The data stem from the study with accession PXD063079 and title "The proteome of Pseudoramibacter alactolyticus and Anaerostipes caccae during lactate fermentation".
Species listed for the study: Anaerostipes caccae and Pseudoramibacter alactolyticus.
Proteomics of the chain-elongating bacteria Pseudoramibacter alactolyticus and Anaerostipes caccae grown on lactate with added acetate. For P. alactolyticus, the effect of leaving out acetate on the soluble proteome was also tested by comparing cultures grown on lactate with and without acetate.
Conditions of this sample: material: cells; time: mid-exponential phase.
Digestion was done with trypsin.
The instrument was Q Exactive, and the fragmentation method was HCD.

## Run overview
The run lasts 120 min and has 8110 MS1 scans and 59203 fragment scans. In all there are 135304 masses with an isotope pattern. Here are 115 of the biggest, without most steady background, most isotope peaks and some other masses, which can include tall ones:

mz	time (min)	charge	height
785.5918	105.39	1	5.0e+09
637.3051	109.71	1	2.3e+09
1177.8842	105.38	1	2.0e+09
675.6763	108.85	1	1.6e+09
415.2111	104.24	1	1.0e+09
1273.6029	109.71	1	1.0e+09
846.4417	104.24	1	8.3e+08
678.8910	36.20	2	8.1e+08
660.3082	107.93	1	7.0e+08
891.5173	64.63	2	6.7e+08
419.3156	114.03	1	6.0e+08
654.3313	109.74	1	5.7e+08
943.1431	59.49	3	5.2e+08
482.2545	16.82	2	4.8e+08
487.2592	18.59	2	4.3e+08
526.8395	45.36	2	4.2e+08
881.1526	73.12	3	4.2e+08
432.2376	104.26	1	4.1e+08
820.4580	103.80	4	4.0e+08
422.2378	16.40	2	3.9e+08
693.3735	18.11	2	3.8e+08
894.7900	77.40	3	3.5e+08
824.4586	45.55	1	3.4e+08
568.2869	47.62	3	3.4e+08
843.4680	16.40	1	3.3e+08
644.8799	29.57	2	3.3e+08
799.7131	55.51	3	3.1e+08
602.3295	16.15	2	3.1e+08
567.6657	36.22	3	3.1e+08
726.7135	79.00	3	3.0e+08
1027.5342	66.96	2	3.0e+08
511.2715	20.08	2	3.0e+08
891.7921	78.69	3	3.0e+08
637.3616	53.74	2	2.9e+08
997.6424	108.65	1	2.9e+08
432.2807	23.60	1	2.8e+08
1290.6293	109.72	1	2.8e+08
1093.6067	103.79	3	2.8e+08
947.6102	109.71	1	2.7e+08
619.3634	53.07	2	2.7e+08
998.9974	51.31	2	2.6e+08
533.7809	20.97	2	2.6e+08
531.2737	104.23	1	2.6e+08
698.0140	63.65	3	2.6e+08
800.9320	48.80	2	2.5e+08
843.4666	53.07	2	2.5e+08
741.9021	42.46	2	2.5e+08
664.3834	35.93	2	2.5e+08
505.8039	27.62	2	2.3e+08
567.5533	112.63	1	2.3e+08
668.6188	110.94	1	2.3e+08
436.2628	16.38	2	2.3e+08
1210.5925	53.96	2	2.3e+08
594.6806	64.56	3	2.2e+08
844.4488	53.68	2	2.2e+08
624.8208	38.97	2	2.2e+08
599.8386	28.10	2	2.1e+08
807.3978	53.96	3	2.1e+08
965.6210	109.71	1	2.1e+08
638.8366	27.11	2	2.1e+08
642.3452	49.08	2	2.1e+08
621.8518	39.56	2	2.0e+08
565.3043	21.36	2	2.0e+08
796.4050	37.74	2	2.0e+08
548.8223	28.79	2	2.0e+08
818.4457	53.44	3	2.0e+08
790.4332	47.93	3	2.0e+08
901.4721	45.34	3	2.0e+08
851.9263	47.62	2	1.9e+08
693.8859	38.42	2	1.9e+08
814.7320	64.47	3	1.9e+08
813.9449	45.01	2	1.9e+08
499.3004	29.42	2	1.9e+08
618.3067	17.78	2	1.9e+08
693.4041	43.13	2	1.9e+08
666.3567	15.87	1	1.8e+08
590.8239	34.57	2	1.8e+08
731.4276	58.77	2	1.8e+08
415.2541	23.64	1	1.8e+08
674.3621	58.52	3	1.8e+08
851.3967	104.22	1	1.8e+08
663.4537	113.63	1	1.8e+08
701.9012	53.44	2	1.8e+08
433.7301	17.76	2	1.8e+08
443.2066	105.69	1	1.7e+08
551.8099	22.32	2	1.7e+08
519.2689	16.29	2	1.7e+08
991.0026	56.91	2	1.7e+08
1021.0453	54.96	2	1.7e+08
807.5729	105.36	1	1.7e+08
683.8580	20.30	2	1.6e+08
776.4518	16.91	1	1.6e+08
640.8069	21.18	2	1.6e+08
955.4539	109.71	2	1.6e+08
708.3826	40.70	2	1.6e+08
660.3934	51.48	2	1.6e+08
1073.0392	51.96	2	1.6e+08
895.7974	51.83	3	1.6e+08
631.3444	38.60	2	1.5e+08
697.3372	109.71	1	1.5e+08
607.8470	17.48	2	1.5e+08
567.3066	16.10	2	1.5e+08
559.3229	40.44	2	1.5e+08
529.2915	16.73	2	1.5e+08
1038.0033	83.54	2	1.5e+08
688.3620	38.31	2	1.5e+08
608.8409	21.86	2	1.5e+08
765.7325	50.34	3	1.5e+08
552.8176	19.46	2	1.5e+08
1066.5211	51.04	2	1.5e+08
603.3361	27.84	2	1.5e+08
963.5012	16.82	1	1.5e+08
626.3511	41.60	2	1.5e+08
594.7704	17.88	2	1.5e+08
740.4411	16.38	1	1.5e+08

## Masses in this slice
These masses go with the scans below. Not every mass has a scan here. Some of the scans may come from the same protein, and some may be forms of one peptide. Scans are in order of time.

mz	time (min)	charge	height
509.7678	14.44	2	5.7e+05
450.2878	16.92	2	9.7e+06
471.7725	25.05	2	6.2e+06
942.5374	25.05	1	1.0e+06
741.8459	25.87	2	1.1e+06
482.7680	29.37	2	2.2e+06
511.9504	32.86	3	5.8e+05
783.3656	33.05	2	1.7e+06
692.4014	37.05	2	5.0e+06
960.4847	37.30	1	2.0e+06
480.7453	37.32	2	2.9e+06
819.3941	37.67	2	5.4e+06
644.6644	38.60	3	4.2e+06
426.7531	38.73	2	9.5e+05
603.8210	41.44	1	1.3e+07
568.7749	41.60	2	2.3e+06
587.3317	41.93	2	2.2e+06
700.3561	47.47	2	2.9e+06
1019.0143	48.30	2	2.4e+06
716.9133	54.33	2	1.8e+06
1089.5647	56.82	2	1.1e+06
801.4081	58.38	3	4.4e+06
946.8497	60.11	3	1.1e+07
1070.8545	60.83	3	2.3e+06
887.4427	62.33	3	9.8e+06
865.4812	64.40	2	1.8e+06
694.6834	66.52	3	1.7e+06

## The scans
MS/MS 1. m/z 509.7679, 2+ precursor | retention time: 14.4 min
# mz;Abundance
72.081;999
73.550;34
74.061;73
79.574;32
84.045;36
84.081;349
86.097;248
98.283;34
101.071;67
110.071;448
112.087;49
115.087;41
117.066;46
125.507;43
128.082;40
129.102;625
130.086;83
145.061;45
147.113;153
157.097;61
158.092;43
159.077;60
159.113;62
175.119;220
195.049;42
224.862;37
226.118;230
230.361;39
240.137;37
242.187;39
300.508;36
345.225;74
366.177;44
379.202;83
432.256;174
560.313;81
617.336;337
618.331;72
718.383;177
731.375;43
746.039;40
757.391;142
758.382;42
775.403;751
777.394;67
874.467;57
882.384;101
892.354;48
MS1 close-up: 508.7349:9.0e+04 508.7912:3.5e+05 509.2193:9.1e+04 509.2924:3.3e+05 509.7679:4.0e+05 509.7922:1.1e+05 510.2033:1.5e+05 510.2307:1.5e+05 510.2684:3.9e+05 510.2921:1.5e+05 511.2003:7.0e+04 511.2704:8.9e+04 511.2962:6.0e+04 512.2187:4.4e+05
Identified fragments: 175.119 [y1] | 432.256 [y4] | 560.313 [y5] | 617.336 [y6] | 718.383 [y7] | 775.403 [y8] | 874.467 [y9] | 145.061 [b2] | 158.092 [y1-NH3] | 757.391 [y8-H2O] | 758.382 [y8-NH3] | 379.202 [y8-H2O^2+] | 226.118 [b3-H2O] | 117.066 [a2] | 129.102 [internal VG-CO] | 157.097 [internal VG] | 159.077 [internal GT] | 72.081 [imm. V] | 74.061 [imm. T] | 84.045 [imm. Q-NH3] | 101.071 [imm. Q] | 112.087 [imm. R-NH3]
Candidate: GSVGTGQGTVR, probability 0.99
Protein: 3-hydroxyacyl-[acyl-carrier-protein] dehydratase FabZ (fabZ, E6MHX4)

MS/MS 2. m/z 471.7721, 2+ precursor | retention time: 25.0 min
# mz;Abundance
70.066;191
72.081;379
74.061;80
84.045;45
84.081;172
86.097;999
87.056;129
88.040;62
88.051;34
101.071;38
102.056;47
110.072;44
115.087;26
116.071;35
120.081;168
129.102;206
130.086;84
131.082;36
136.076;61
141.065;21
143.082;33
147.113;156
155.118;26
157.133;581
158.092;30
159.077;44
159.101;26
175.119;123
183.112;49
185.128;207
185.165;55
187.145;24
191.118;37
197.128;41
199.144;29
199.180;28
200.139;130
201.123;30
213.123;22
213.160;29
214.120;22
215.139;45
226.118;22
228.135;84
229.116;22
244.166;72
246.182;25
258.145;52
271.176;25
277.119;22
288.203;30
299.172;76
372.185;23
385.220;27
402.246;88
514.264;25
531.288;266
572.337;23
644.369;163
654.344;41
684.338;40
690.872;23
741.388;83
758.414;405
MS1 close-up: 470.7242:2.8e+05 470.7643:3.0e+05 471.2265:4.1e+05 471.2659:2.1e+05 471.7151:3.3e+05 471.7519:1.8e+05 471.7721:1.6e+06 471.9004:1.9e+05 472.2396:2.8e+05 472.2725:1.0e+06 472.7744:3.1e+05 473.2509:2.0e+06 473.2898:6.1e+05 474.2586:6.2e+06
Identified fragments: 175.119 [y1] | 288.203 [y2] | 402.246 [y3] | 531.288 [y4] | 644.369 [y5] | 758.414 [y6] | 185.128 [b2] | 299.172 [b3] | 158.092 [y1-NH3] | 385.220 [y3-NH3] | 514.264 [y4-NH3] | 741.388 [y6-NH3] | 157.133 [a2] | 271.176 [a3] | 200.139 [internal LN-CO] | 228.135 [internal LN] | 84.045 [imm. E-H2O] | 86.097 [imm. L/I] | 87.056 [imm. N] | 102.056 [imm. E]
Candidate: ALNIENIR, probability 0.99
Protein: Indolepyruvate oxidoreductase subunit IorA (iorA, E6MF40)

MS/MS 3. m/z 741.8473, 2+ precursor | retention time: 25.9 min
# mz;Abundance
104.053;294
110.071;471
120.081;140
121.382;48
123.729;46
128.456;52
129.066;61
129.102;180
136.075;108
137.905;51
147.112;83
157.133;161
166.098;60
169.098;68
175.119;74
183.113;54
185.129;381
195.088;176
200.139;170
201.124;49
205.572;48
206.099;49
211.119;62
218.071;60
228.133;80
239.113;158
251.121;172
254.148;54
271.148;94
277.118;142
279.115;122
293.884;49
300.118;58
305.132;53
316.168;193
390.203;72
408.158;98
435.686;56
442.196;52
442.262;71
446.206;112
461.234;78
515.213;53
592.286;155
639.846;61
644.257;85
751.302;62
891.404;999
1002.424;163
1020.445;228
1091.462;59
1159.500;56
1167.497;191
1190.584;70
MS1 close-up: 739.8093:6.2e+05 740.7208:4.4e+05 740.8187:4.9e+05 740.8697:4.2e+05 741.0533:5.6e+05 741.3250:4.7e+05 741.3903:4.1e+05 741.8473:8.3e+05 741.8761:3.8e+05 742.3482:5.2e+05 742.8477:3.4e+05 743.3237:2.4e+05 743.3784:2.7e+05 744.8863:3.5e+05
Identified fragments: 147.112 [y1] | 446.206 [y8^2+] | 1020.445 [y9] | 185.129 [b2] | 316.168 [b3] | 592.286 [b5] | 891.404 [b8] | 129.102 [y1-H2O] | 1002.424 [y9-H2O] | 157.133 [a2] | 251.121 [internal MF-CO] | 277.118 [internal FE] | 279.115 [internal MF] | 300.118 [internal PSD] | 408.158 [internal MFE] | 515.213 [internal PSDSQ] | 104.053 [imm. M] | 120.081 [imm. F]
Candidate: LAMFEPSDSQETK, probability 0.99
Protein: Indolepyruvate oxidoreductase subunit IorA (iorA, E6MF40)

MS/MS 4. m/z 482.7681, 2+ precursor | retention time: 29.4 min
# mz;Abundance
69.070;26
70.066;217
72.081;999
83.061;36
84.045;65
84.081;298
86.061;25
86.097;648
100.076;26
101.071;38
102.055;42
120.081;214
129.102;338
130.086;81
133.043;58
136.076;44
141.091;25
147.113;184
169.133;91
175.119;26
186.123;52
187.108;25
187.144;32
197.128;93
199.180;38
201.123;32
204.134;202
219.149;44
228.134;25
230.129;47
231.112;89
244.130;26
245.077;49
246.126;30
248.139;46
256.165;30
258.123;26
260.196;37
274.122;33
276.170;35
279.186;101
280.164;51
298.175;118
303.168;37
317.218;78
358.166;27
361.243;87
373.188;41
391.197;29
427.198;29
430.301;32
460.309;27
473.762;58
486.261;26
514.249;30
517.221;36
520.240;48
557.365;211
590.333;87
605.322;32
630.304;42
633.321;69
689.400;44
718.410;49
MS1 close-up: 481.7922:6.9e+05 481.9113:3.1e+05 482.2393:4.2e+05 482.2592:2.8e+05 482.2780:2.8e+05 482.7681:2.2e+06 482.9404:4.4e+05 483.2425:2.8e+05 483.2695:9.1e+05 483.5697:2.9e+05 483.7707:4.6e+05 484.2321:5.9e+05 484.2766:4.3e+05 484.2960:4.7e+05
Identified fragments: 147.113 [y1] | 204.134 [y2] | 317.218 [y3] | 430.301 [y4] | 590.333 [y5] | 689.400 [y6] | 129.102 [y1-H2O] | 130.086 [y1-NH3] | 186.123 [y2-H2O] | 187.108 [y2-NH3] | 258.123 [b2-H2O] | 517.221 [b4-H2O] | 630.304 [b5-H2O] | 101.071 [a1] | 248.139 [a2] | 473.762 [prec-H2O^2+] | 246.126 [internal C(+57.02)L-CO] | 274.122 [internal C(+57.02)L] | 373.188 [internal VC(+57.02)L] | 72.081 [imm. V] | 84.045 [imm. Q-NH3] | 84.081 [imm. K-NH3] | 86.097 [imm. L/I] | 120.081 [imm. F] | 133.043 [imm. C(cam)]
Candidate: QFVC(+57.02)LIGK, probability 0.98
Protein: Quaternary amine transport ATP-binding protein (opuBA, E6MIB7)

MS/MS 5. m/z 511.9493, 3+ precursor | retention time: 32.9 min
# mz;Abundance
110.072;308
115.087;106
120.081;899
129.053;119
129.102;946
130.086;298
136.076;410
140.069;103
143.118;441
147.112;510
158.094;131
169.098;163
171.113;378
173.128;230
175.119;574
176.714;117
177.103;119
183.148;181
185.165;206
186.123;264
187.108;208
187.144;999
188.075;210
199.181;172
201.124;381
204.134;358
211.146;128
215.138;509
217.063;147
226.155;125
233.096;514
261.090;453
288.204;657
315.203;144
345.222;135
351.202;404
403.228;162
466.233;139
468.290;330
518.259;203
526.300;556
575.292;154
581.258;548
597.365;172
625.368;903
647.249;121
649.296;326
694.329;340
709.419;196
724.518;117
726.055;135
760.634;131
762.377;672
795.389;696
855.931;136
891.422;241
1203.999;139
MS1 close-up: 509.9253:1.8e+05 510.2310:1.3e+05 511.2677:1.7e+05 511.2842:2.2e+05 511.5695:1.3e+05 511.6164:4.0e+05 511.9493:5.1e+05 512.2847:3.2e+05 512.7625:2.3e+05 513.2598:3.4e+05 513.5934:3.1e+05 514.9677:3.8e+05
Identified fragments: 147.112 [y1] | 204.134 [y2] | 351.202 [y3] | 466.233 [y4] | 581.258 [y5] | 795.389 [y7] | 526.300 [b6] | 625.368 [b7] | 129.102 [y1-H2O] | 130.086 [y1-NH3] | 186.123 [y2-H2O] | 187.108 [y2-NH3] | 120.081 [imm. F]
Candidate: KATAPGVITIDDFGK as its M+1 isotope, probability 0.99
Protein: Methionine--tRNA ligase (metG, E6MIK2)

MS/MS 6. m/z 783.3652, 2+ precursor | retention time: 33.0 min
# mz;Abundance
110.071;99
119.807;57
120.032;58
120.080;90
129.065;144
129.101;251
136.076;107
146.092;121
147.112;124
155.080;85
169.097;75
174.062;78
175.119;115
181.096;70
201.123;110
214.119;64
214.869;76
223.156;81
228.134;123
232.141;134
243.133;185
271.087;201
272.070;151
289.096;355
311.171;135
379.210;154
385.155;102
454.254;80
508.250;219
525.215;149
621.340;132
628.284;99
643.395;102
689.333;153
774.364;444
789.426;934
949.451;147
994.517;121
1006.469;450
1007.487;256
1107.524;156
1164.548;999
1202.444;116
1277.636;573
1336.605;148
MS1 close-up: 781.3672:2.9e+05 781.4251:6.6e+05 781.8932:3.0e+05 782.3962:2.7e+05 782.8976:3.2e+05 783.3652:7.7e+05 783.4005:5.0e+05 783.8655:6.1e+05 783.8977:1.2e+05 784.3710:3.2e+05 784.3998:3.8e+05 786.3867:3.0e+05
Identified fragments: 175.119 [y1] | 232.141 [y2] | 379.210 [y3] | 508.250 [y4] | 621.340 [y5] | 789.426 [y7] | 949.451 [y8] | 1006.469 [y9] | 1107.524 [y10] | 1164.548 [y11] | 1277.636 [y12] | 289.096 [b2] | 271.087 [b2-H2O] | 272.070 [b2-NH3] | 385.155 [b3-NH3] | 774.364 [prec-H2O^2+] | 169.097 [internal PA] | 243.133 [internal LE] | 120.080 [imm. F]
Candidate: QC(+57.02)IGTGC(+57.02)PALEFGR, probability 0.99
Protein: Indolepyruvate oxidoreductase subunit IorA (iorA, E6MF40)

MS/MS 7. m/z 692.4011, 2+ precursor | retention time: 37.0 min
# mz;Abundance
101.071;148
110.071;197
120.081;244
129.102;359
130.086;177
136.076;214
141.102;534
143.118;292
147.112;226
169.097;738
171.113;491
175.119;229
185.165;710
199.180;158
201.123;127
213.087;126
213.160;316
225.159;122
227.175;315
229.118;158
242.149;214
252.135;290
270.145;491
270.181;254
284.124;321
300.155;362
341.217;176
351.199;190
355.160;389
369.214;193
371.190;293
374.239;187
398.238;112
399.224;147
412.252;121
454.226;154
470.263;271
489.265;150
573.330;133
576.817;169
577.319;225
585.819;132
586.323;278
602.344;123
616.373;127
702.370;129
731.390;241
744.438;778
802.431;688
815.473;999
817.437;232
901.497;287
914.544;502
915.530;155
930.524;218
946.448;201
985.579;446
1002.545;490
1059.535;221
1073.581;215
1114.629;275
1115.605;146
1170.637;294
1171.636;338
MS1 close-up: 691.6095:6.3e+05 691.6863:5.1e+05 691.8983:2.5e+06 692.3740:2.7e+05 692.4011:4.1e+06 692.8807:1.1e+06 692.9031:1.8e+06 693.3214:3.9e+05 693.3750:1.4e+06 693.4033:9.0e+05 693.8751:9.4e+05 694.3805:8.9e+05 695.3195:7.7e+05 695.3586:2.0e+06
Identified fragments: 175.119 [y1] | 616.373 [y6] | 744.438 [y8] | 815.473 [y9] | 914.544 [y10] | 985.579 [y11] | 1114.629 [y12] | 171.113 [b2] | 270.181 [b3] | 399.224 [b4] | 470.263 [b5] | 143.118 [a2] | 242.149 [internal AVA] | 300.155 [internal AVE] | 371.190 [internal AVEA]
Candidate: VAVEAVAGASIAGIR, probability 0.99
Protein: Indolepyruvate oxidoreductase subunit IorA (iorA, E6MF40)

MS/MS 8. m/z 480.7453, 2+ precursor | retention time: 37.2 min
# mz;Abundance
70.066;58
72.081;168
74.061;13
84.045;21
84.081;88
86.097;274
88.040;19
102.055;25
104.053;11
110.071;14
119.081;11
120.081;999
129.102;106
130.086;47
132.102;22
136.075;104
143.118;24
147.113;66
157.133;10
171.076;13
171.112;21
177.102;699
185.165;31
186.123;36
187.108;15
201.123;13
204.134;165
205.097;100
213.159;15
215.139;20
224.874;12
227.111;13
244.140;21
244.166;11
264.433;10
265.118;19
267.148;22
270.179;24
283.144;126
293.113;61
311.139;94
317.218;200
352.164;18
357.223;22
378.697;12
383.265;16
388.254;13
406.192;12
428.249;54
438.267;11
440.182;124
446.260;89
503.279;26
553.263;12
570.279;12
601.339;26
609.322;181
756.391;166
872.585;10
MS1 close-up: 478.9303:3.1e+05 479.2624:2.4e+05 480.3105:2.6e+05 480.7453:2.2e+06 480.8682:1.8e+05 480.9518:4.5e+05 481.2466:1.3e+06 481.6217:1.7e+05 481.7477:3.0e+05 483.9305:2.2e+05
Identified fragments: 147.113 [y1] | 204.134 [y2] | 317.218 [y3] | 446.260 [y4] | 609.322 [y5] | 756.391 [y6] | 378.697 [y6^2+] | 205.097 [b2] | 352.164 [b3] | 129.102 [y1-H2O] | 130.086 [y1-NH3] | 186.123 [y2-H2O] | 187.108 [y2-NH3] | 428.249 [y4-H2O] | 177.102 [a2] | 143.118 [internal LG-CO] | 171.112 [internal LG] | 265.118 [internal YE-CO] | 283.144 [internal FY-CO] | 293.113 [internal YE] | 311.139 [internal FY] | 440.182 [internal FYE] | 553.263 [internal FYEL] | 84.045 [imm. E-H2O] | 84.081 [imm. K-NH3] | 86.097 [imm. L/I] | 102.055 [imm. E] | 120.081 [imm. F] | 136.075 [imm. Y]
Candidate: GFFYELGK, probability 0.99
Protein: Indolepyruvate oxidoreductase subunit IorA (iorA, E6MF40)

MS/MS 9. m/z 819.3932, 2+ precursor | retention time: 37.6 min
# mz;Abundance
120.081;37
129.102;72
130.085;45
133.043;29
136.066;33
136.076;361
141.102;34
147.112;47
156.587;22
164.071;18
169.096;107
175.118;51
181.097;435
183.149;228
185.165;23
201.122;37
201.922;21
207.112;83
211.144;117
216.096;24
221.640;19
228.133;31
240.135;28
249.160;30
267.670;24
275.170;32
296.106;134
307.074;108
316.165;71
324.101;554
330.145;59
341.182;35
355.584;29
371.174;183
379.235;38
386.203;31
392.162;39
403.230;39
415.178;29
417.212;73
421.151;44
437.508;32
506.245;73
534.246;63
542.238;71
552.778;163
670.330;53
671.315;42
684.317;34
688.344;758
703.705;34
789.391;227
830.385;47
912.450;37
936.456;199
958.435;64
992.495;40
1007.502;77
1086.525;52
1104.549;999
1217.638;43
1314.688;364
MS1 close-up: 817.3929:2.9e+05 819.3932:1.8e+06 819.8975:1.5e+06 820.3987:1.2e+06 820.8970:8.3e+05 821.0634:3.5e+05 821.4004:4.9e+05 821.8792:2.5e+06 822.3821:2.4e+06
Identified fragments: 147.112 [y1] | 275.170 [y2] | 403.230 [y3] | 688.344 [y6] | 789.391 [y7] | 936.456 [y8] | 1007.502 [y9] | 1104.549 [y10] | 552.778 [y10^2+] | 1217.638 [y11] | 1314.688 [y12] | 324.101 [b2] | 421.151 [b3] | 129.102 [y1-H2O] | 130.085 [y1-NH3] | 386.203 [y3-NH3] | 671.315 [y6-NH3] | 684.317 [b6-H2O] | 296.106 [a2] | 141.102 [internal PA-CO] | 169.096 [internal PA] | 183.149 [internal PL-CO] | 211.144 [internal PL] | 316.165 [internal PAF] | 371.174 [internal C(+57.02)PL] | 379.235 [internal PLPA] | 417.212 [internal PAFT] | 542.238 [internal PGMQQ] | 120.081 [imm. F] | 133.043 [imm. C(cam)] | 136.076 [imm. Y]
Candidate: YC(+57.02)PLPAFTPGMQQK, probability 0.99
Protein: Indolepyruvate oxidoreductase subunit IorA (iorA, E6MF40)

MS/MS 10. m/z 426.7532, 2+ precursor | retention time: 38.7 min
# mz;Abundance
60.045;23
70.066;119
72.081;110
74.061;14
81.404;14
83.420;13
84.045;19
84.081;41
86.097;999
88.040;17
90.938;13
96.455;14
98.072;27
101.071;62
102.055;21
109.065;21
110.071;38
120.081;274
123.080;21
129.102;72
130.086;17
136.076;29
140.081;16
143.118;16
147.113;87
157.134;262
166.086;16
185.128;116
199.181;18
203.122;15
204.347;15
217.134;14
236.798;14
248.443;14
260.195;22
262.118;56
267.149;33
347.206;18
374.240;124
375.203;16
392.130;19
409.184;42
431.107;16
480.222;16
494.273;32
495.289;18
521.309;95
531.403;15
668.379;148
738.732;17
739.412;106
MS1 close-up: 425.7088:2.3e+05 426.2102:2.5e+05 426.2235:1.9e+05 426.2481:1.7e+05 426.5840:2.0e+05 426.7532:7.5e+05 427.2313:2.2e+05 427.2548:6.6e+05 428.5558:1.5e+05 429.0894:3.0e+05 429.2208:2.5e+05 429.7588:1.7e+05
Identified fragments: 147.113 [y1] | 260.195 [y2] | 374.240 [y4] | 521.309 [y5] | 668.379 [y6] | 739.412 [y7] | 185.128 [b2] | 129.102 [y1-H2O] | 130.086 [y1-NH3] | 157.134 [a2] | 262.118 [internal FGG] | 375.203 [internal FGGI] | 409.184 [internal FFGG] | 84.081 [imm. K-NH3] | 86.097 [imm. L/I] | 120.081 [imm. F]
Candidate: LAFFGGIK, probability 0.99
Protein: 3-hydroxyacyl-[acyl-carrier-protein] dehydratase FabZ (fabZ, E6MHX4)

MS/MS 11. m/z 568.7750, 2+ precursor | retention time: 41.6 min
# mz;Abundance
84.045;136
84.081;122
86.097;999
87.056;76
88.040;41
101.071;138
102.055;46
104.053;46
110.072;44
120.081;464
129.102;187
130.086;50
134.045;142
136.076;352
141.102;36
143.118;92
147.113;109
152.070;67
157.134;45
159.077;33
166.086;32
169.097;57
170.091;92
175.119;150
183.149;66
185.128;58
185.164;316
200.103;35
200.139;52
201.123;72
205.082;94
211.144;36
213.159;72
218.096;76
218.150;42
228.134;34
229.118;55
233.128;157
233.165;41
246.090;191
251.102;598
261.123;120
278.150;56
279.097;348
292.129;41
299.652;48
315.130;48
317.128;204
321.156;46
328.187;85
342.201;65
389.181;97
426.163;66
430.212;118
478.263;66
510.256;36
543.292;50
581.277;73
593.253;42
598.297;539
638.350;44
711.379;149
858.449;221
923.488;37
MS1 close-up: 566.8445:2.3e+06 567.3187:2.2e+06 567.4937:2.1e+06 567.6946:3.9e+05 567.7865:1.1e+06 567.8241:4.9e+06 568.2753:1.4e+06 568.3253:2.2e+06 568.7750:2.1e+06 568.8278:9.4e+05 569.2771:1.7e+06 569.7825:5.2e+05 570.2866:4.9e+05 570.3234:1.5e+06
Identified fragments: none made
Candidate: none found

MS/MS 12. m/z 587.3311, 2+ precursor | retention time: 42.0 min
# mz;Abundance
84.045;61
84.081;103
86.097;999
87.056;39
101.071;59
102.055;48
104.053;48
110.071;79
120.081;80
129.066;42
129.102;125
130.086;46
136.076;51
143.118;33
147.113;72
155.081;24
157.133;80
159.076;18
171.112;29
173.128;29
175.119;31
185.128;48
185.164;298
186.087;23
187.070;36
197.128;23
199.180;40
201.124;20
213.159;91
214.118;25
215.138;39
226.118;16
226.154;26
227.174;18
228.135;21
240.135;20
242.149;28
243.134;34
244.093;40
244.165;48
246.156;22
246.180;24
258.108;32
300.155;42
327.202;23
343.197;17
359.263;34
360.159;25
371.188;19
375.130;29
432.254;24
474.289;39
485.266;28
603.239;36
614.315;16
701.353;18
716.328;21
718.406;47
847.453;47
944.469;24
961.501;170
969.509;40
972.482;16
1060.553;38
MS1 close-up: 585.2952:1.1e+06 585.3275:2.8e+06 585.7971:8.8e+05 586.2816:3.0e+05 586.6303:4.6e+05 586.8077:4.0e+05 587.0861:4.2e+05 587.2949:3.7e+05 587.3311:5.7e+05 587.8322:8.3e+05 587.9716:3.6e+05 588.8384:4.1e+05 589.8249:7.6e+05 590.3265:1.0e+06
Identified fragments: 147.113 [y1] | 246.180 [y2] | 359.263 [y3] | 474.289 [y4] | 718.406 [y6] | 847.453 [y7] | 961.501 [y8] | 1060.553 [y9] | 213.159 [b2] | 327.202 [b3] | 129.102 [y1-H2O] | 130.086 [y1-NH3] | 944.469 [y8-NH3] | 185.164 [a2] | 214.118 [internal VN] | 244.093 [internal NE] | 360.159 [internal MLD] | 375.130 [internal NEM] | 84.045 [imm. E-H2O] | 84.081 [imm. K-NH3] | 86.097 [imm. L/I] | 87.056 [imm. N] | 102.055 [imm. E] | 104.053 [imm. M]
Candidate: IVNEMLDLVK, probability 0.99
Protein: Quaternary amine transport ATP-binding protein (opuBA, E6MIB7)

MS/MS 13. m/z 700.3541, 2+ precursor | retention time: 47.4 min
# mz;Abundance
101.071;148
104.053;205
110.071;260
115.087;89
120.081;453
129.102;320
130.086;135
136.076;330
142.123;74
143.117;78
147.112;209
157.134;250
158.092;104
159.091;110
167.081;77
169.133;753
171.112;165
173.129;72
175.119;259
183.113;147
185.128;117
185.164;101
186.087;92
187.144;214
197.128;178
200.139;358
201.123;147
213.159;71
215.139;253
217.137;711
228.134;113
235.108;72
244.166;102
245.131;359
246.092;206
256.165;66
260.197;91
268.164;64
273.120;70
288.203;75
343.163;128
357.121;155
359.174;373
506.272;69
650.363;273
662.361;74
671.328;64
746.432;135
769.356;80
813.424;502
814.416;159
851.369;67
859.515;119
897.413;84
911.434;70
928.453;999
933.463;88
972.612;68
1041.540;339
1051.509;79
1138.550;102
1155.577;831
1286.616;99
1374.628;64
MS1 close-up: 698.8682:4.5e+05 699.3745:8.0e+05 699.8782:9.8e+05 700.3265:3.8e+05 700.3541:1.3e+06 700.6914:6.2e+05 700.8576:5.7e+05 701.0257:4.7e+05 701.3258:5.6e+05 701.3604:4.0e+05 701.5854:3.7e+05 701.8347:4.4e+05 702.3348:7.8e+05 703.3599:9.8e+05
Identified fragments: 175.119 [y1] | 288.203 [y2] | 650.363 [y5] | 813.424 [y6] | 928.453 [y7] | 1041.540 [y8] | 1155.577 [y9] | 1286.616 [y10] | 245.131 [b2] | 359.174 [b3] | 158.092 [y1-NH3] | 1138.550 [y9-NH3] | 217.137 [a2] | 200.139 [internal NI-CO] | 228.134 [internal NI] | 246.092 [internal MN] | 343.163 [internal NID] | 101.071 [imm. Q] | 104.053 [imm. M] | 120.081 [imm. F] | 136.076 [imm. Y]
Candidate: LMNIDYSQFIR, probability 0.99
Protein: Methionine--tRNA ligase (metG, E6MIK2)

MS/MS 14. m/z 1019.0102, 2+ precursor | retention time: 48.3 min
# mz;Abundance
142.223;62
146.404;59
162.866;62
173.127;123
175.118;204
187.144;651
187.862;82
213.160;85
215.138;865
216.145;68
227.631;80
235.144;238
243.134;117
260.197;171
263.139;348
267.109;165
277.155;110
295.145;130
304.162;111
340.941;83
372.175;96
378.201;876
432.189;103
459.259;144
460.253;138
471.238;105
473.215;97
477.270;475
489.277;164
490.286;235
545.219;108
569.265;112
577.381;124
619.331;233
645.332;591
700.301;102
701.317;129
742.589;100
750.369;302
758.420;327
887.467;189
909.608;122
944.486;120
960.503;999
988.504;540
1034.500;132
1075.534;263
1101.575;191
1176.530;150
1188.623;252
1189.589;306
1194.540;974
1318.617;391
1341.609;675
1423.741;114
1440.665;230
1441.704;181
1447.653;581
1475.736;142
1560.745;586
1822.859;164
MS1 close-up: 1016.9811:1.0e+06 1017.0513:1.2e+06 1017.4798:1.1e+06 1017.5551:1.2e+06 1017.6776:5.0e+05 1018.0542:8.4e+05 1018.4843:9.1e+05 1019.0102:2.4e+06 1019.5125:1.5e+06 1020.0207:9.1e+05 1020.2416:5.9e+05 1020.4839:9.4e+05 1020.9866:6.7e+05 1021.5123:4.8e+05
Identified fragments: 260.197 [y2] | 490.286 [y4] | 619.331 [y5] | 750.369 [y6] | 960.503 [y8] | 1075.534 [y9] | 1318.617 [y11] | 1447.653 [y12] | 1560.745 [y13] | 1822.859 [y15] | 215.138 [b2] | 378.201 [b3] | 477.270 [b4] | 459.259 [b4-H2O] | 187.144 [a2] | 213.160 [internal VL] | 235.144 [internal YV-CO] | 243.134 [internal LE] | 263.139 [internal YV] | 277.155 [internal IY] | 372.175 [internal LEE] | 701.317 [internal PIMETE]
Candidate: TIYVLEENDPIMETEIK, probability 0.99
Protein: Indolepyruvate oxidoreductase subunit IorA (iorA, E6MF40)

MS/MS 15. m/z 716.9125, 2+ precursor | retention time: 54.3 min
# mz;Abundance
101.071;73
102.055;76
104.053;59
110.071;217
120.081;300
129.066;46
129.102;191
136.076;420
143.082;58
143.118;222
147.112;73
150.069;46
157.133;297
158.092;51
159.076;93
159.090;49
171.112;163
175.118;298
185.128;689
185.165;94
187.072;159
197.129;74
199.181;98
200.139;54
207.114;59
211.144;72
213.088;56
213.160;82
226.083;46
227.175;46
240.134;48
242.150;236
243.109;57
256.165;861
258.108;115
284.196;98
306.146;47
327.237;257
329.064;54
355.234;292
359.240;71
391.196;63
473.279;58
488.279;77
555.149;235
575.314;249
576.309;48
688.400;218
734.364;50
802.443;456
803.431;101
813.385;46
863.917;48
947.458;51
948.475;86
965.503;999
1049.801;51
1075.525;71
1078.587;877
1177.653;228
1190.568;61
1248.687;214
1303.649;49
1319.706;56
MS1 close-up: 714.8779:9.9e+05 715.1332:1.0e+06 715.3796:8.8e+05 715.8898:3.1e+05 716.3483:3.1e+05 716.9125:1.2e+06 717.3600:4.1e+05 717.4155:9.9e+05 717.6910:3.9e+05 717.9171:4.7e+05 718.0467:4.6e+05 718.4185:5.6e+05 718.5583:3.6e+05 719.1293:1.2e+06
Identified fragments: 175.118 [y1] | 359.240 [y3] | 488.279 [y4] | 575.314 [y5] | 688.400 [y6] | 802.443 [y7] | 965.503 [y8] | 1078.587 [y9] | 1177.653 [y10] | 1248.687 [y11] | 185.128 [b2] | 256.165 [b3] | 355.234 [b4] | 158.092 [y1-NH3] | 948.475 [y8-NH3] | 157.133 [a2] | 327.237 [a4] | 143.082 [internal AA] | 143.118 [internal AV-CO] | 171.112 [internal AV] | 185.165 [internal VL-CO] | 213.160 [internal VL] | 242.150 [internal AAV] | 284.196 [internal AVL] | 391.196 [internal LYN] | 102.055 [imm. E] | 136.076 [imm. Y]
Candidate: LAAVLYNLSEALR, probability 0.99
Protein: Methionine--tRNA ligase (metG, E6MIK2)

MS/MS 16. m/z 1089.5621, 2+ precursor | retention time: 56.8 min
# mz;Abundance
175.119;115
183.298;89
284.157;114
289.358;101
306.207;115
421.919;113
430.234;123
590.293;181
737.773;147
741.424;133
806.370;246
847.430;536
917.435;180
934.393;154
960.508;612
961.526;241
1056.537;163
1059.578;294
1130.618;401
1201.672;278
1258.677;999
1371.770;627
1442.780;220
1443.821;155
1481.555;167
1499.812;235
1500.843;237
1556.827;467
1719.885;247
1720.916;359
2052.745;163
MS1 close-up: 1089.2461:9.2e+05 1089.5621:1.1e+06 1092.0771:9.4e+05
Identified fragments: 175.119 [y1] | 590.293 [y6] | 847.430 [y9] | 960.508 [y10] | 1059.578 [y11] | 1130.618 [y12] | 1201.672 [y13] | 1258.677 [y14] | 1371.770 [y15] | 1442.780 [y16] | 1499.812 [y17] | 1556.827 [y18] | 1719.885 [y19] | 806.370 [b9]
Candidate: IAGSEYGGALGAAVLGSLAAGSER as its M+1 isotope, probability 0.99
Protein: Ribulokinase (araB, E6MHY2)

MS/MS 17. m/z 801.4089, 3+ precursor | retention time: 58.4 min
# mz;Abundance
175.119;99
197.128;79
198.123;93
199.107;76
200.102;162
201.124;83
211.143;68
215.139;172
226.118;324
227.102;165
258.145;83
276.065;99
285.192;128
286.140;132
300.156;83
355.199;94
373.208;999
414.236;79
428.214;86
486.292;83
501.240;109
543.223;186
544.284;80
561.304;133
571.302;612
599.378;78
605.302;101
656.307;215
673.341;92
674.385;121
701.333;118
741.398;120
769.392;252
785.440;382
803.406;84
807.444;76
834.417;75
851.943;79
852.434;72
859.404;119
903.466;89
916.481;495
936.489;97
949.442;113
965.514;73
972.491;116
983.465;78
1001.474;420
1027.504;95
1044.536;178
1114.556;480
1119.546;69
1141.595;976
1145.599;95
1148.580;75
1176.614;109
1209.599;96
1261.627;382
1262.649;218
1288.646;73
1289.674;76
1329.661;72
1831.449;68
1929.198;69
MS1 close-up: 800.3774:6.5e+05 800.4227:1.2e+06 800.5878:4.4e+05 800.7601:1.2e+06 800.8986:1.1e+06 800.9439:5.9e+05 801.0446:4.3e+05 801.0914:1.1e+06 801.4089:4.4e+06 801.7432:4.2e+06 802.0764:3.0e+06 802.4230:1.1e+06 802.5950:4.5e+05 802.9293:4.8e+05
Identified fragments: 373.208 [y3] | 486.292 [y4] | 599.378 [y5] | 785.440 [y7] | 916.481 [y8] | 1044.536 [y9] | 1141.595 [y10] | 571.302 [y10^2+] | 200.102 [b3] | 428.214 [b5] | 701.333 [b7] | 1001.474 [b10] | 501.240 [b10^2+] | 1114.556 [b11] | 1261.627 [b12] | 258.145 [y2-H2O] | 355.199 [y3-H2O] | 983.465 [b10-H2O] | 1119.546 [b21-H2O^2+] | 198.123 [internal PQ-CO] | 199.107 [internal PE-CO] | 211.143 [internal LP] | 226.118 [internal PQ] | 227.102 [internal PE] | 276.065 [internal DC(+57.02)] | 286.140 [internal GID] | 300.156 [internal GEL] | 414.236 [internal IGKD] | 543.223 [internal PQMGE] | 656.307 [internal PQMGEL]
Candidate: AAGIDC(+57.02)IGKDLFPQMGELLPEK, probability 0.99
Protein: Indolepyruvate oxidoreductase subunit IorA (iorA, E6MF40)

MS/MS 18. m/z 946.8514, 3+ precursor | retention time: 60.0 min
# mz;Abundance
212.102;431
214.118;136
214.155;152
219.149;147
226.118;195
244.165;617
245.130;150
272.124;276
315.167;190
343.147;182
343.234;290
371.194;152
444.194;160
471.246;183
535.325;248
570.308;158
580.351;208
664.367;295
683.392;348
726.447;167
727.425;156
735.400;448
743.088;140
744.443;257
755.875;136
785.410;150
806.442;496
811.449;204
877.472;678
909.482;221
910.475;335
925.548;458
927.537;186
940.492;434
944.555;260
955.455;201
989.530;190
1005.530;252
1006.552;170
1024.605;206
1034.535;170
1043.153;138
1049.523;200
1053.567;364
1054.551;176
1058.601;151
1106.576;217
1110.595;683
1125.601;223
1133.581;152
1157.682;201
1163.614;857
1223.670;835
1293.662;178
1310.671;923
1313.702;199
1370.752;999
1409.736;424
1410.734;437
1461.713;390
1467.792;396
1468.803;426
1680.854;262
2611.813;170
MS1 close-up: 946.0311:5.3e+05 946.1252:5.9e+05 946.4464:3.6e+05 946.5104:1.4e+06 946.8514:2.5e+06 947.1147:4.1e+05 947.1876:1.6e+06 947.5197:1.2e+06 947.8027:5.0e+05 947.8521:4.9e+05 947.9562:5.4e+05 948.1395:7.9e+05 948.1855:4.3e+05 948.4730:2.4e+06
Identified fragments: 244.165 [y2] | 343.234 [y3] | 726.447 [y7] | 925.548 [y9] | 1024.605 [y10] | 570.308 [b5] | 683.392 [b6] | 811.449 [b7] | 940.492 [b8] | 1053.567 [b9] | 1110.595 [b10] | 1223.670 [b11] | 1370.752 [b12] | 1467.792 [b13] | 1005.530 [y19-NH3^2+] | 1125.601 [y21-H2O^2+] | 371.194 [internal IQE] | 444.194 [internal PNMT] | 1468.803 [b13 M+1]
Candidate: HIGYVIQEIGLFPNMTVAQNVAVVPK as its M+1 isotope, probability 0.90; else HIGYVIQEIGLFPN(+0.98)MTVAQNVAVVPK, probability 0.10
A deamidated peptide is hard to tell from a heavier isotope of the unmodified one.
Protein: Quaternary amine transport ATP-binding protein (opuBA, E6MIB7)

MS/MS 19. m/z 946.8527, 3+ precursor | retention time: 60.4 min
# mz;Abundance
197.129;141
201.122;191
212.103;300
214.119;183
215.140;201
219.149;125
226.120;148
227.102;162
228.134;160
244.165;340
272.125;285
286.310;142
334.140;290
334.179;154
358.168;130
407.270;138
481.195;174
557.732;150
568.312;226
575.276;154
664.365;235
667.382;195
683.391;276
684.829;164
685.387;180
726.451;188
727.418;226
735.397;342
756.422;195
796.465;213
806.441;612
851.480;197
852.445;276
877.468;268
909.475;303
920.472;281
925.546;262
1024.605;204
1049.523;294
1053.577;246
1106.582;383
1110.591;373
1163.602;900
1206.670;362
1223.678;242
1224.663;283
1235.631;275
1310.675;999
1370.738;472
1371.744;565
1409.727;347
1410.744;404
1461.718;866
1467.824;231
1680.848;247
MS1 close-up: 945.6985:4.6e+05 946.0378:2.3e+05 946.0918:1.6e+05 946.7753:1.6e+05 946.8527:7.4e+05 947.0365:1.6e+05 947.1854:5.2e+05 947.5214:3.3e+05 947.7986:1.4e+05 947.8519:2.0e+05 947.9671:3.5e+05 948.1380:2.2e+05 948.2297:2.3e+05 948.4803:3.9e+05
Identified fragments: 244.165 [y2] | 726.451 [y7] | 925.546 [y9] | 1024.605 [y10] | 683.391 [b6] | 1053.577 [b9] | 1110.591 [b10] | 1223.678 [b11] | 1370.738 [b12] | 1467.824 [b13] | 1206.670 [b11-NH3] | 1371.744 [b12 M+1]
Candidate: HIGYVIQEIGLFPNMTVAQNVAVVPK as its M+1 isotope, probability 0.65; else HIGYVIQEIGLFPN(+0.98)MTVAQNVAVVPK, probability 0.25
A deamidated peptide is hard to tell from a heavier isotope of the unmodified one.
Protein: Quaternary amine transport ATP-binding protein (opuBA, E6MIB7)

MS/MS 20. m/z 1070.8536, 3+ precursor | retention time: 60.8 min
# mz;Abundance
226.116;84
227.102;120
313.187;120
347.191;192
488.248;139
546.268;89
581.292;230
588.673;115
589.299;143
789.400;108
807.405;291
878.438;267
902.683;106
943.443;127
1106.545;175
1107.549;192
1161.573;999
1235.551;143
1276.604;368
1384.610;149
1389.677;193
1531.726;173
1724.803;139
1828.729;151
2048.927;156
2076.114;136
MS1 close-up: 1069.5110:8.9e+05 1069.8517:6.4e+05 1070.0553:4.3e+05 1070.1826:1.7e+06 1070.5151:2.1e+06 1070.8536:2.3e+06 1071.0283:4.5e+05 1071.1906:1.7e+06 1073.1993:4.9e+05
Identified fragments: 347.191 [y3] | 1161.573 [y10] | 581.292 [y10^2+] | 1276.604 [y11] | 1389.677 [y12] | 1531.726 [b28^2+] | 488.248 [b5-H2O] | 227.102 [internal PE] | 313.187 [internal PSK] | 589.299 [internal PSKEF]
Candidate: ALYSASEGYPSKEFFAALDPEFENVVAEK as its M+2 isotope, probability 0.60; else none of these, probability 0.40
Protein: Ribulokinase (araB, E6MHY2), if the peptide is right

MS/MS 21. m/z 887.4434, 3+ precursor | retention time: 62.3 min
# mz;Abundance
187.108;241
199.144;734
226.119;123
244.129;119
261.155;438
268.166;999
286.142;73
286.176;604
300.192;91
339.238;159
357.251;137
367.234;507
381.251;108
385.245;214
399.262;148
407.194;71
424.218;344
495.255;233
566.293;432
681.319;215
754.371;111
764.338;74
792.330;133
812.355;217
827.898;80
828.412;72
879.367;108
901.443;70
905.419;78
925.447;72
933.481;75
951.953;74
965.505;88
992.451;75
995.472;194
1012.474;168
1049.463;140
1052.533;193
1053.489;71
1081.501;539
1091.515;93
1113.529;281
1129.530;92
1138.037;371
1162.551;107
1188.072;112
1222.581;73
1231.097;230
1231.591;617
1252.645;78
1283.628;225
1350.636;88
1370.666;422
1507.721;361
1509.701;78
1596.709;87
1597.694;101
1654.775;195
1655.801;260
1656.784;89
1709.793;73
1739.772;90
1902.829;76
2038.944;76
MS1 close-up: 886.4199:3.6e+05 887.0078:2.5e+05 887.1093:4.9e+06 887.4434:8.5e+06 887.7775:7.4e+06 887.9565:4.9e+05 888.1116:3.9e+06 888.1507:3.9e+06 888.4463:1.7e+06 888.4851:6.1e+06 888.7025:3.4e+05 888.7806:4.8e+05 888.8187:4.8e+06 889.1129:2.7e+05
Identified fragments: 261.155 [y2] | 424.218 [y3] | 495.255 [y4] | 566.293 [y5] | 681.319 [y6] | 812.355 [y7] | 925.447 [y8] | 1012.474 [y9] | 1113.529 [y10] | 1283.628 [y12] | 1370.666 [y13] | 1507.721 [y14] | 754.371 [y14^2+] | 1654.775 [y15] | 827.898 [y15^2+] | 901.443 [y16^2+] | 951.953 [y17^2+] | 995.472 [y18^2+] | 1081.501 [y20^2+] | 1138.037 [y21^2+] | 1231.097 [y23^2+] | 199.144 [b2] | 286.176 [b3] | 385.245 [b4] | 244.129 [y2-NH3] | 407.194 [y3-NH3] | 1129.530 [y21-NH3^2+] | 1222.581 [y23-NH3^2+] | 268.166 [b3-H2O] | 367.234 [b4-H2O] | 357.251 [a4] | 187.108 [internal VS] | 286.142 [internal IGD] | 300.192 [internal SVI] | 399.262 [internal VSVI] | 1231.591 [y23^2+ M+1]
Candidate: VVSVIGDSTFFHSGITSLMDAAYNK as its M+1 isotope, probability 0.99
Protein: Indolepyruvate oxidoreductase subunit IorA (iorA, E6MF40)

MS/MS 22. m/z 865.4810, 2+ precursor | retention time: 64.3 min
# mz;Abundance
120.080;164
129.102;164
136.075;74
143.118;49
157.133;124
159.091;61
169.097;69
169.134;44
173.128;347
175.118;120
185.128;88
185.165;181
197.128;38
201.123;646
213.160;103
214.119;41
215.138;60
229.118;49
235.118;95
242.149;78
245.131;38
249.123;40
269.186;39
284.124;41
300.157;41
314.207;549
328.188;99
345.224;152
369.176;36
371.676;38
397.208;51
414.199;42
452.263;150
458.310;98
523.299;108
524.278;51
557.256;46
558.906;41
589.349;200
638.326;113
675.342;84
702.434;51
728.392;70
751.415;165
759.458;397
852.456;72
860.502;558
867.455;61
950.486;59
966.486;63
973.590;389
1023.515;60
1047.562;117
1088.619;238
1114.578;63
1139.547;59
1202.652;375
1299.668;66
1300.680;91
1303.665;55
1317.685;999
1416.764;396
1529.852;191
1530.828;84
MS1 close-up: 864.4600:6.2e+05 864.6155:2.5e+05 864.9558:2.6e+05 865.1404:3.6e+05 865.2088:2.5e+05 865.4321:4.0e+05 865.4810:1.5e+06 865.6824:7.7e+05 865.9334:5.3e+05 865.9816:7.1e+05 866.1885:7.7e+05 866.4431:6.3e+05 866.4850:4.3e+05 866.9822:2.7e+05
Identified fragments: 175.118 [y1] | 345.224 [y3] | 458.310 [y4] | 589.349 [y5] | 702.434 [y6] | 759.458 [y7] | 860.502 [y8] | 973.590 [y9] | 1088.619 [y10] | 1202.652 [y11] | 1317.685 [y12] | 1416.764 [y13] | 1529.852 [y14] | 201.123 [b2] | 314.207 [b3] | 1299.668 [y12-H2O] | 1300.680 [y12-NH3] | 852.456 [b8-H2O] | 173.128 [a2] | 185.165 [internal LV-CO] | 197.128 [internal LT-H2O] | 213.160 [internal LV] | 215.138 [internal LT] | 229.118 [internal DL] | 245.131 [internal LM] | 328.188 [internal LVD]
Candidate: SILVDNDLTGLMLGLR, probability 0.99
Protein: Ribulokinase (araB, E6MHY2)

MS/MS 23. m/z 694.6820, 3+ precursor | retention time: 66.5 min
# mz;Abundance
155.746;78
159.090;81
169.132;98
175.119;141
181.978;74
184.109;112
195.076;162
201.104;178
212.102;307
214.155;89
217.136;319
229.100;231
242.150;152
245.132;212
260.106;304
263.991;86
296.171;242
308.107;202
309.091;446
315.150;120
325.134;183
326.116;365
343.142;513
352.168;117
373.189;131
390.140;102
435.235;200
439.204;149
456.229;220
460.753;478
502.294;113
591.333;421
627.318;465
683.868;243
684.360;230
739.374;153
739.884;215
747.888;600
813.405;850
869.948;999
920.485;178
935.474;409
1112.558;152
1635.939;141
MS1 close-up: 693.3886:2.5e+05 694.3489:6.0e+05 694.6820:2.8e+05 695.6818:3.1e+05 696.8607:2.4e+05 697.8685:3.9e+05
Identified fragments: 175.119 [y1] | 435.235 [y3] | 591.333 [y4] | 296.171 [y4^2+] | 920.485 [y7] | 460.753 [y7^2+] | 627.318 [y10^2+] | 683.868 [y11^2+] | 747.888 [y12^2+] | 813.405 [y13^2+] | 869.948 [y14^2+] | 935.474 [y15^2+] | 212.102 [b2] | 343.142 [b3] | 456.229 [b4] | 739.374 [y12-NH3^2+] | 195.076 [b2-NH3] | 325.134 [b3-H2O] | 326.116 [b3-NH3] | 439.204 [b4-NH3] | 184.109 [a2] | 315.150 [a3] | 201.104 [internal PM-CO] | 214.155 [internal QI-CO] | 217.136 [internal ML-CO] | 229.100 [internal PM] | 242.150 [internal QI] | 245.132 [internal ML] | 260.106 [internal MQ] | 373.189 [internal LMQ]
Candidate: NPMLMQIFADITDRPYR as its M+1 isotope, probability 0.99
Protein: Ribulokinase (araB, E6MHY2)

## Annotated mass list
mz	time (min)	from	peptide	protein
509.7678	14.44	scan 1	GSVGTGQGTVR	fabZ
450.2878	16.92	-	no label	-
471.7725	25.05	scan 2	ALNIENIR	iorA
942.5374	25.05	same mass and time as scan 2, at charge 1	ALNIENIR	iorA
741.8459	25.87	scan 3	LAMFEPSDSQETK	iorA
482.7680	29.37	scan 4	QFVC(+57.02)LIGK	opuBA
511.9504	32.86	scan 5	KATAPGVITIDDFGK as its M+1 isotope	metG
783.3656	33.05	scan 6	QC(+57.02)IGTGC(+57.02)PALEFGR	iorA
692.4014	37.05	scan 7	VAVEAVAGASIAGIR	iorA
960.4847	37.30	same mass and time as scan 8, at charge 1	GFFYELGK	iorA
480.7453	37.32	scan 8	GFFYELGK	iorA
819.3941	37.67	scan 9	YC(+57.02)PLPAFTPGMQQK	iorA
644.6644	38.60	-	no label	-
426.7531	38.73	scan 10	LAFFGGIK	fabZ
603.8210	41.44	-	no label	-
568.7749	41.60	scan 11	no label	-
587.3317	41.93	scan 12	IVNEMLDLVK	opuBA
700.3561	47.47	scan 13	LMNIDYSQFIR	metG
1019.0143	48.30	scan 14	TIYVLEENDPIMETEIK	iorA
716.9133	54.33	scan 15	LAAVLYNLSEALR	metG
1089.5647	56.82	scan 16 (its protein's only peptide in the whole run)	IAGSEYGGALGAAVLGSLAAGSER as its M+1 isotope	araB (rests on one peptide)
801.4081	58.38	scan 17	AAGIDC(+57.02)IGKDLFPQMGELLPEK	iorA
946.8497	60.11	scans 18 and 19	HIGYVIQEIGLFPNMTVAQNVAVVPK as its M+1 isotope	opuBA
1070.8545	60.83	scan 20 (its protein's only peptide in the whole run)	ALYSASEGYPSKEFFAALDPEFENVVAEK as its M+2 isotope (uncertain)	araB, if the peptide is right (rests on one peptide)
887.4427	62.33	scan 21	VVSVIGDSTFFHSGITSLMDAAYNK as its M+1 isotope	iorA
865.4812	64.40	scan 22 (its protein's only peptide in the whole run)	SILVDNDLTGLMLGLR	araB (rests on one peptide)
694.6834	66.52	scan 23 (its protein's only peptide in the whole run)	NPMLMQIFADITDRPYR as its M+1 isotope	araB (rests on one peptide)

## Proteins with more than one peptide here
- Scans 1 and 10: 2 peptides of 3-hydroxyacyl-[acyl-carrier-protein] dehydratase FabZ (fabZ, E6MHX4). These scans cover residues 87-94 and 119-129 of its 148 residues.
- Scans 2, 3, 6, 7, 8, 9, 14, 17 and 21: 9 peptides of Indolepyruvate oxidoreductase subunit IorA (iorA, E6MF40). These scans cover residues 54-68, 125-137, 189-202, 274-312, 347-354, 407-431, 475-482 and 547-560 of its 591 residues.
- Scans 4, 12, 18 and 19: 3 peptides of Quaternary amine transport ATP-binding protein (opuBA, E6MIB7). These scans cover residues 28-35, 76-101 and 113-122 of its 369 residues.
- Scans 5, 13 and 15: 3 peptides of Methionine--tRNA ligase (metG, E6MIK2). These scans cover residues 160-170, 517-529 and 613-627 of its 724 residues.
- Scans 16, 22 and 23: 3 peptides of Ribulokinase (araB, E6MHY2). These scans cover residues 390-405 and 452-492 of its 559 residues. Scan 20 may belong here too.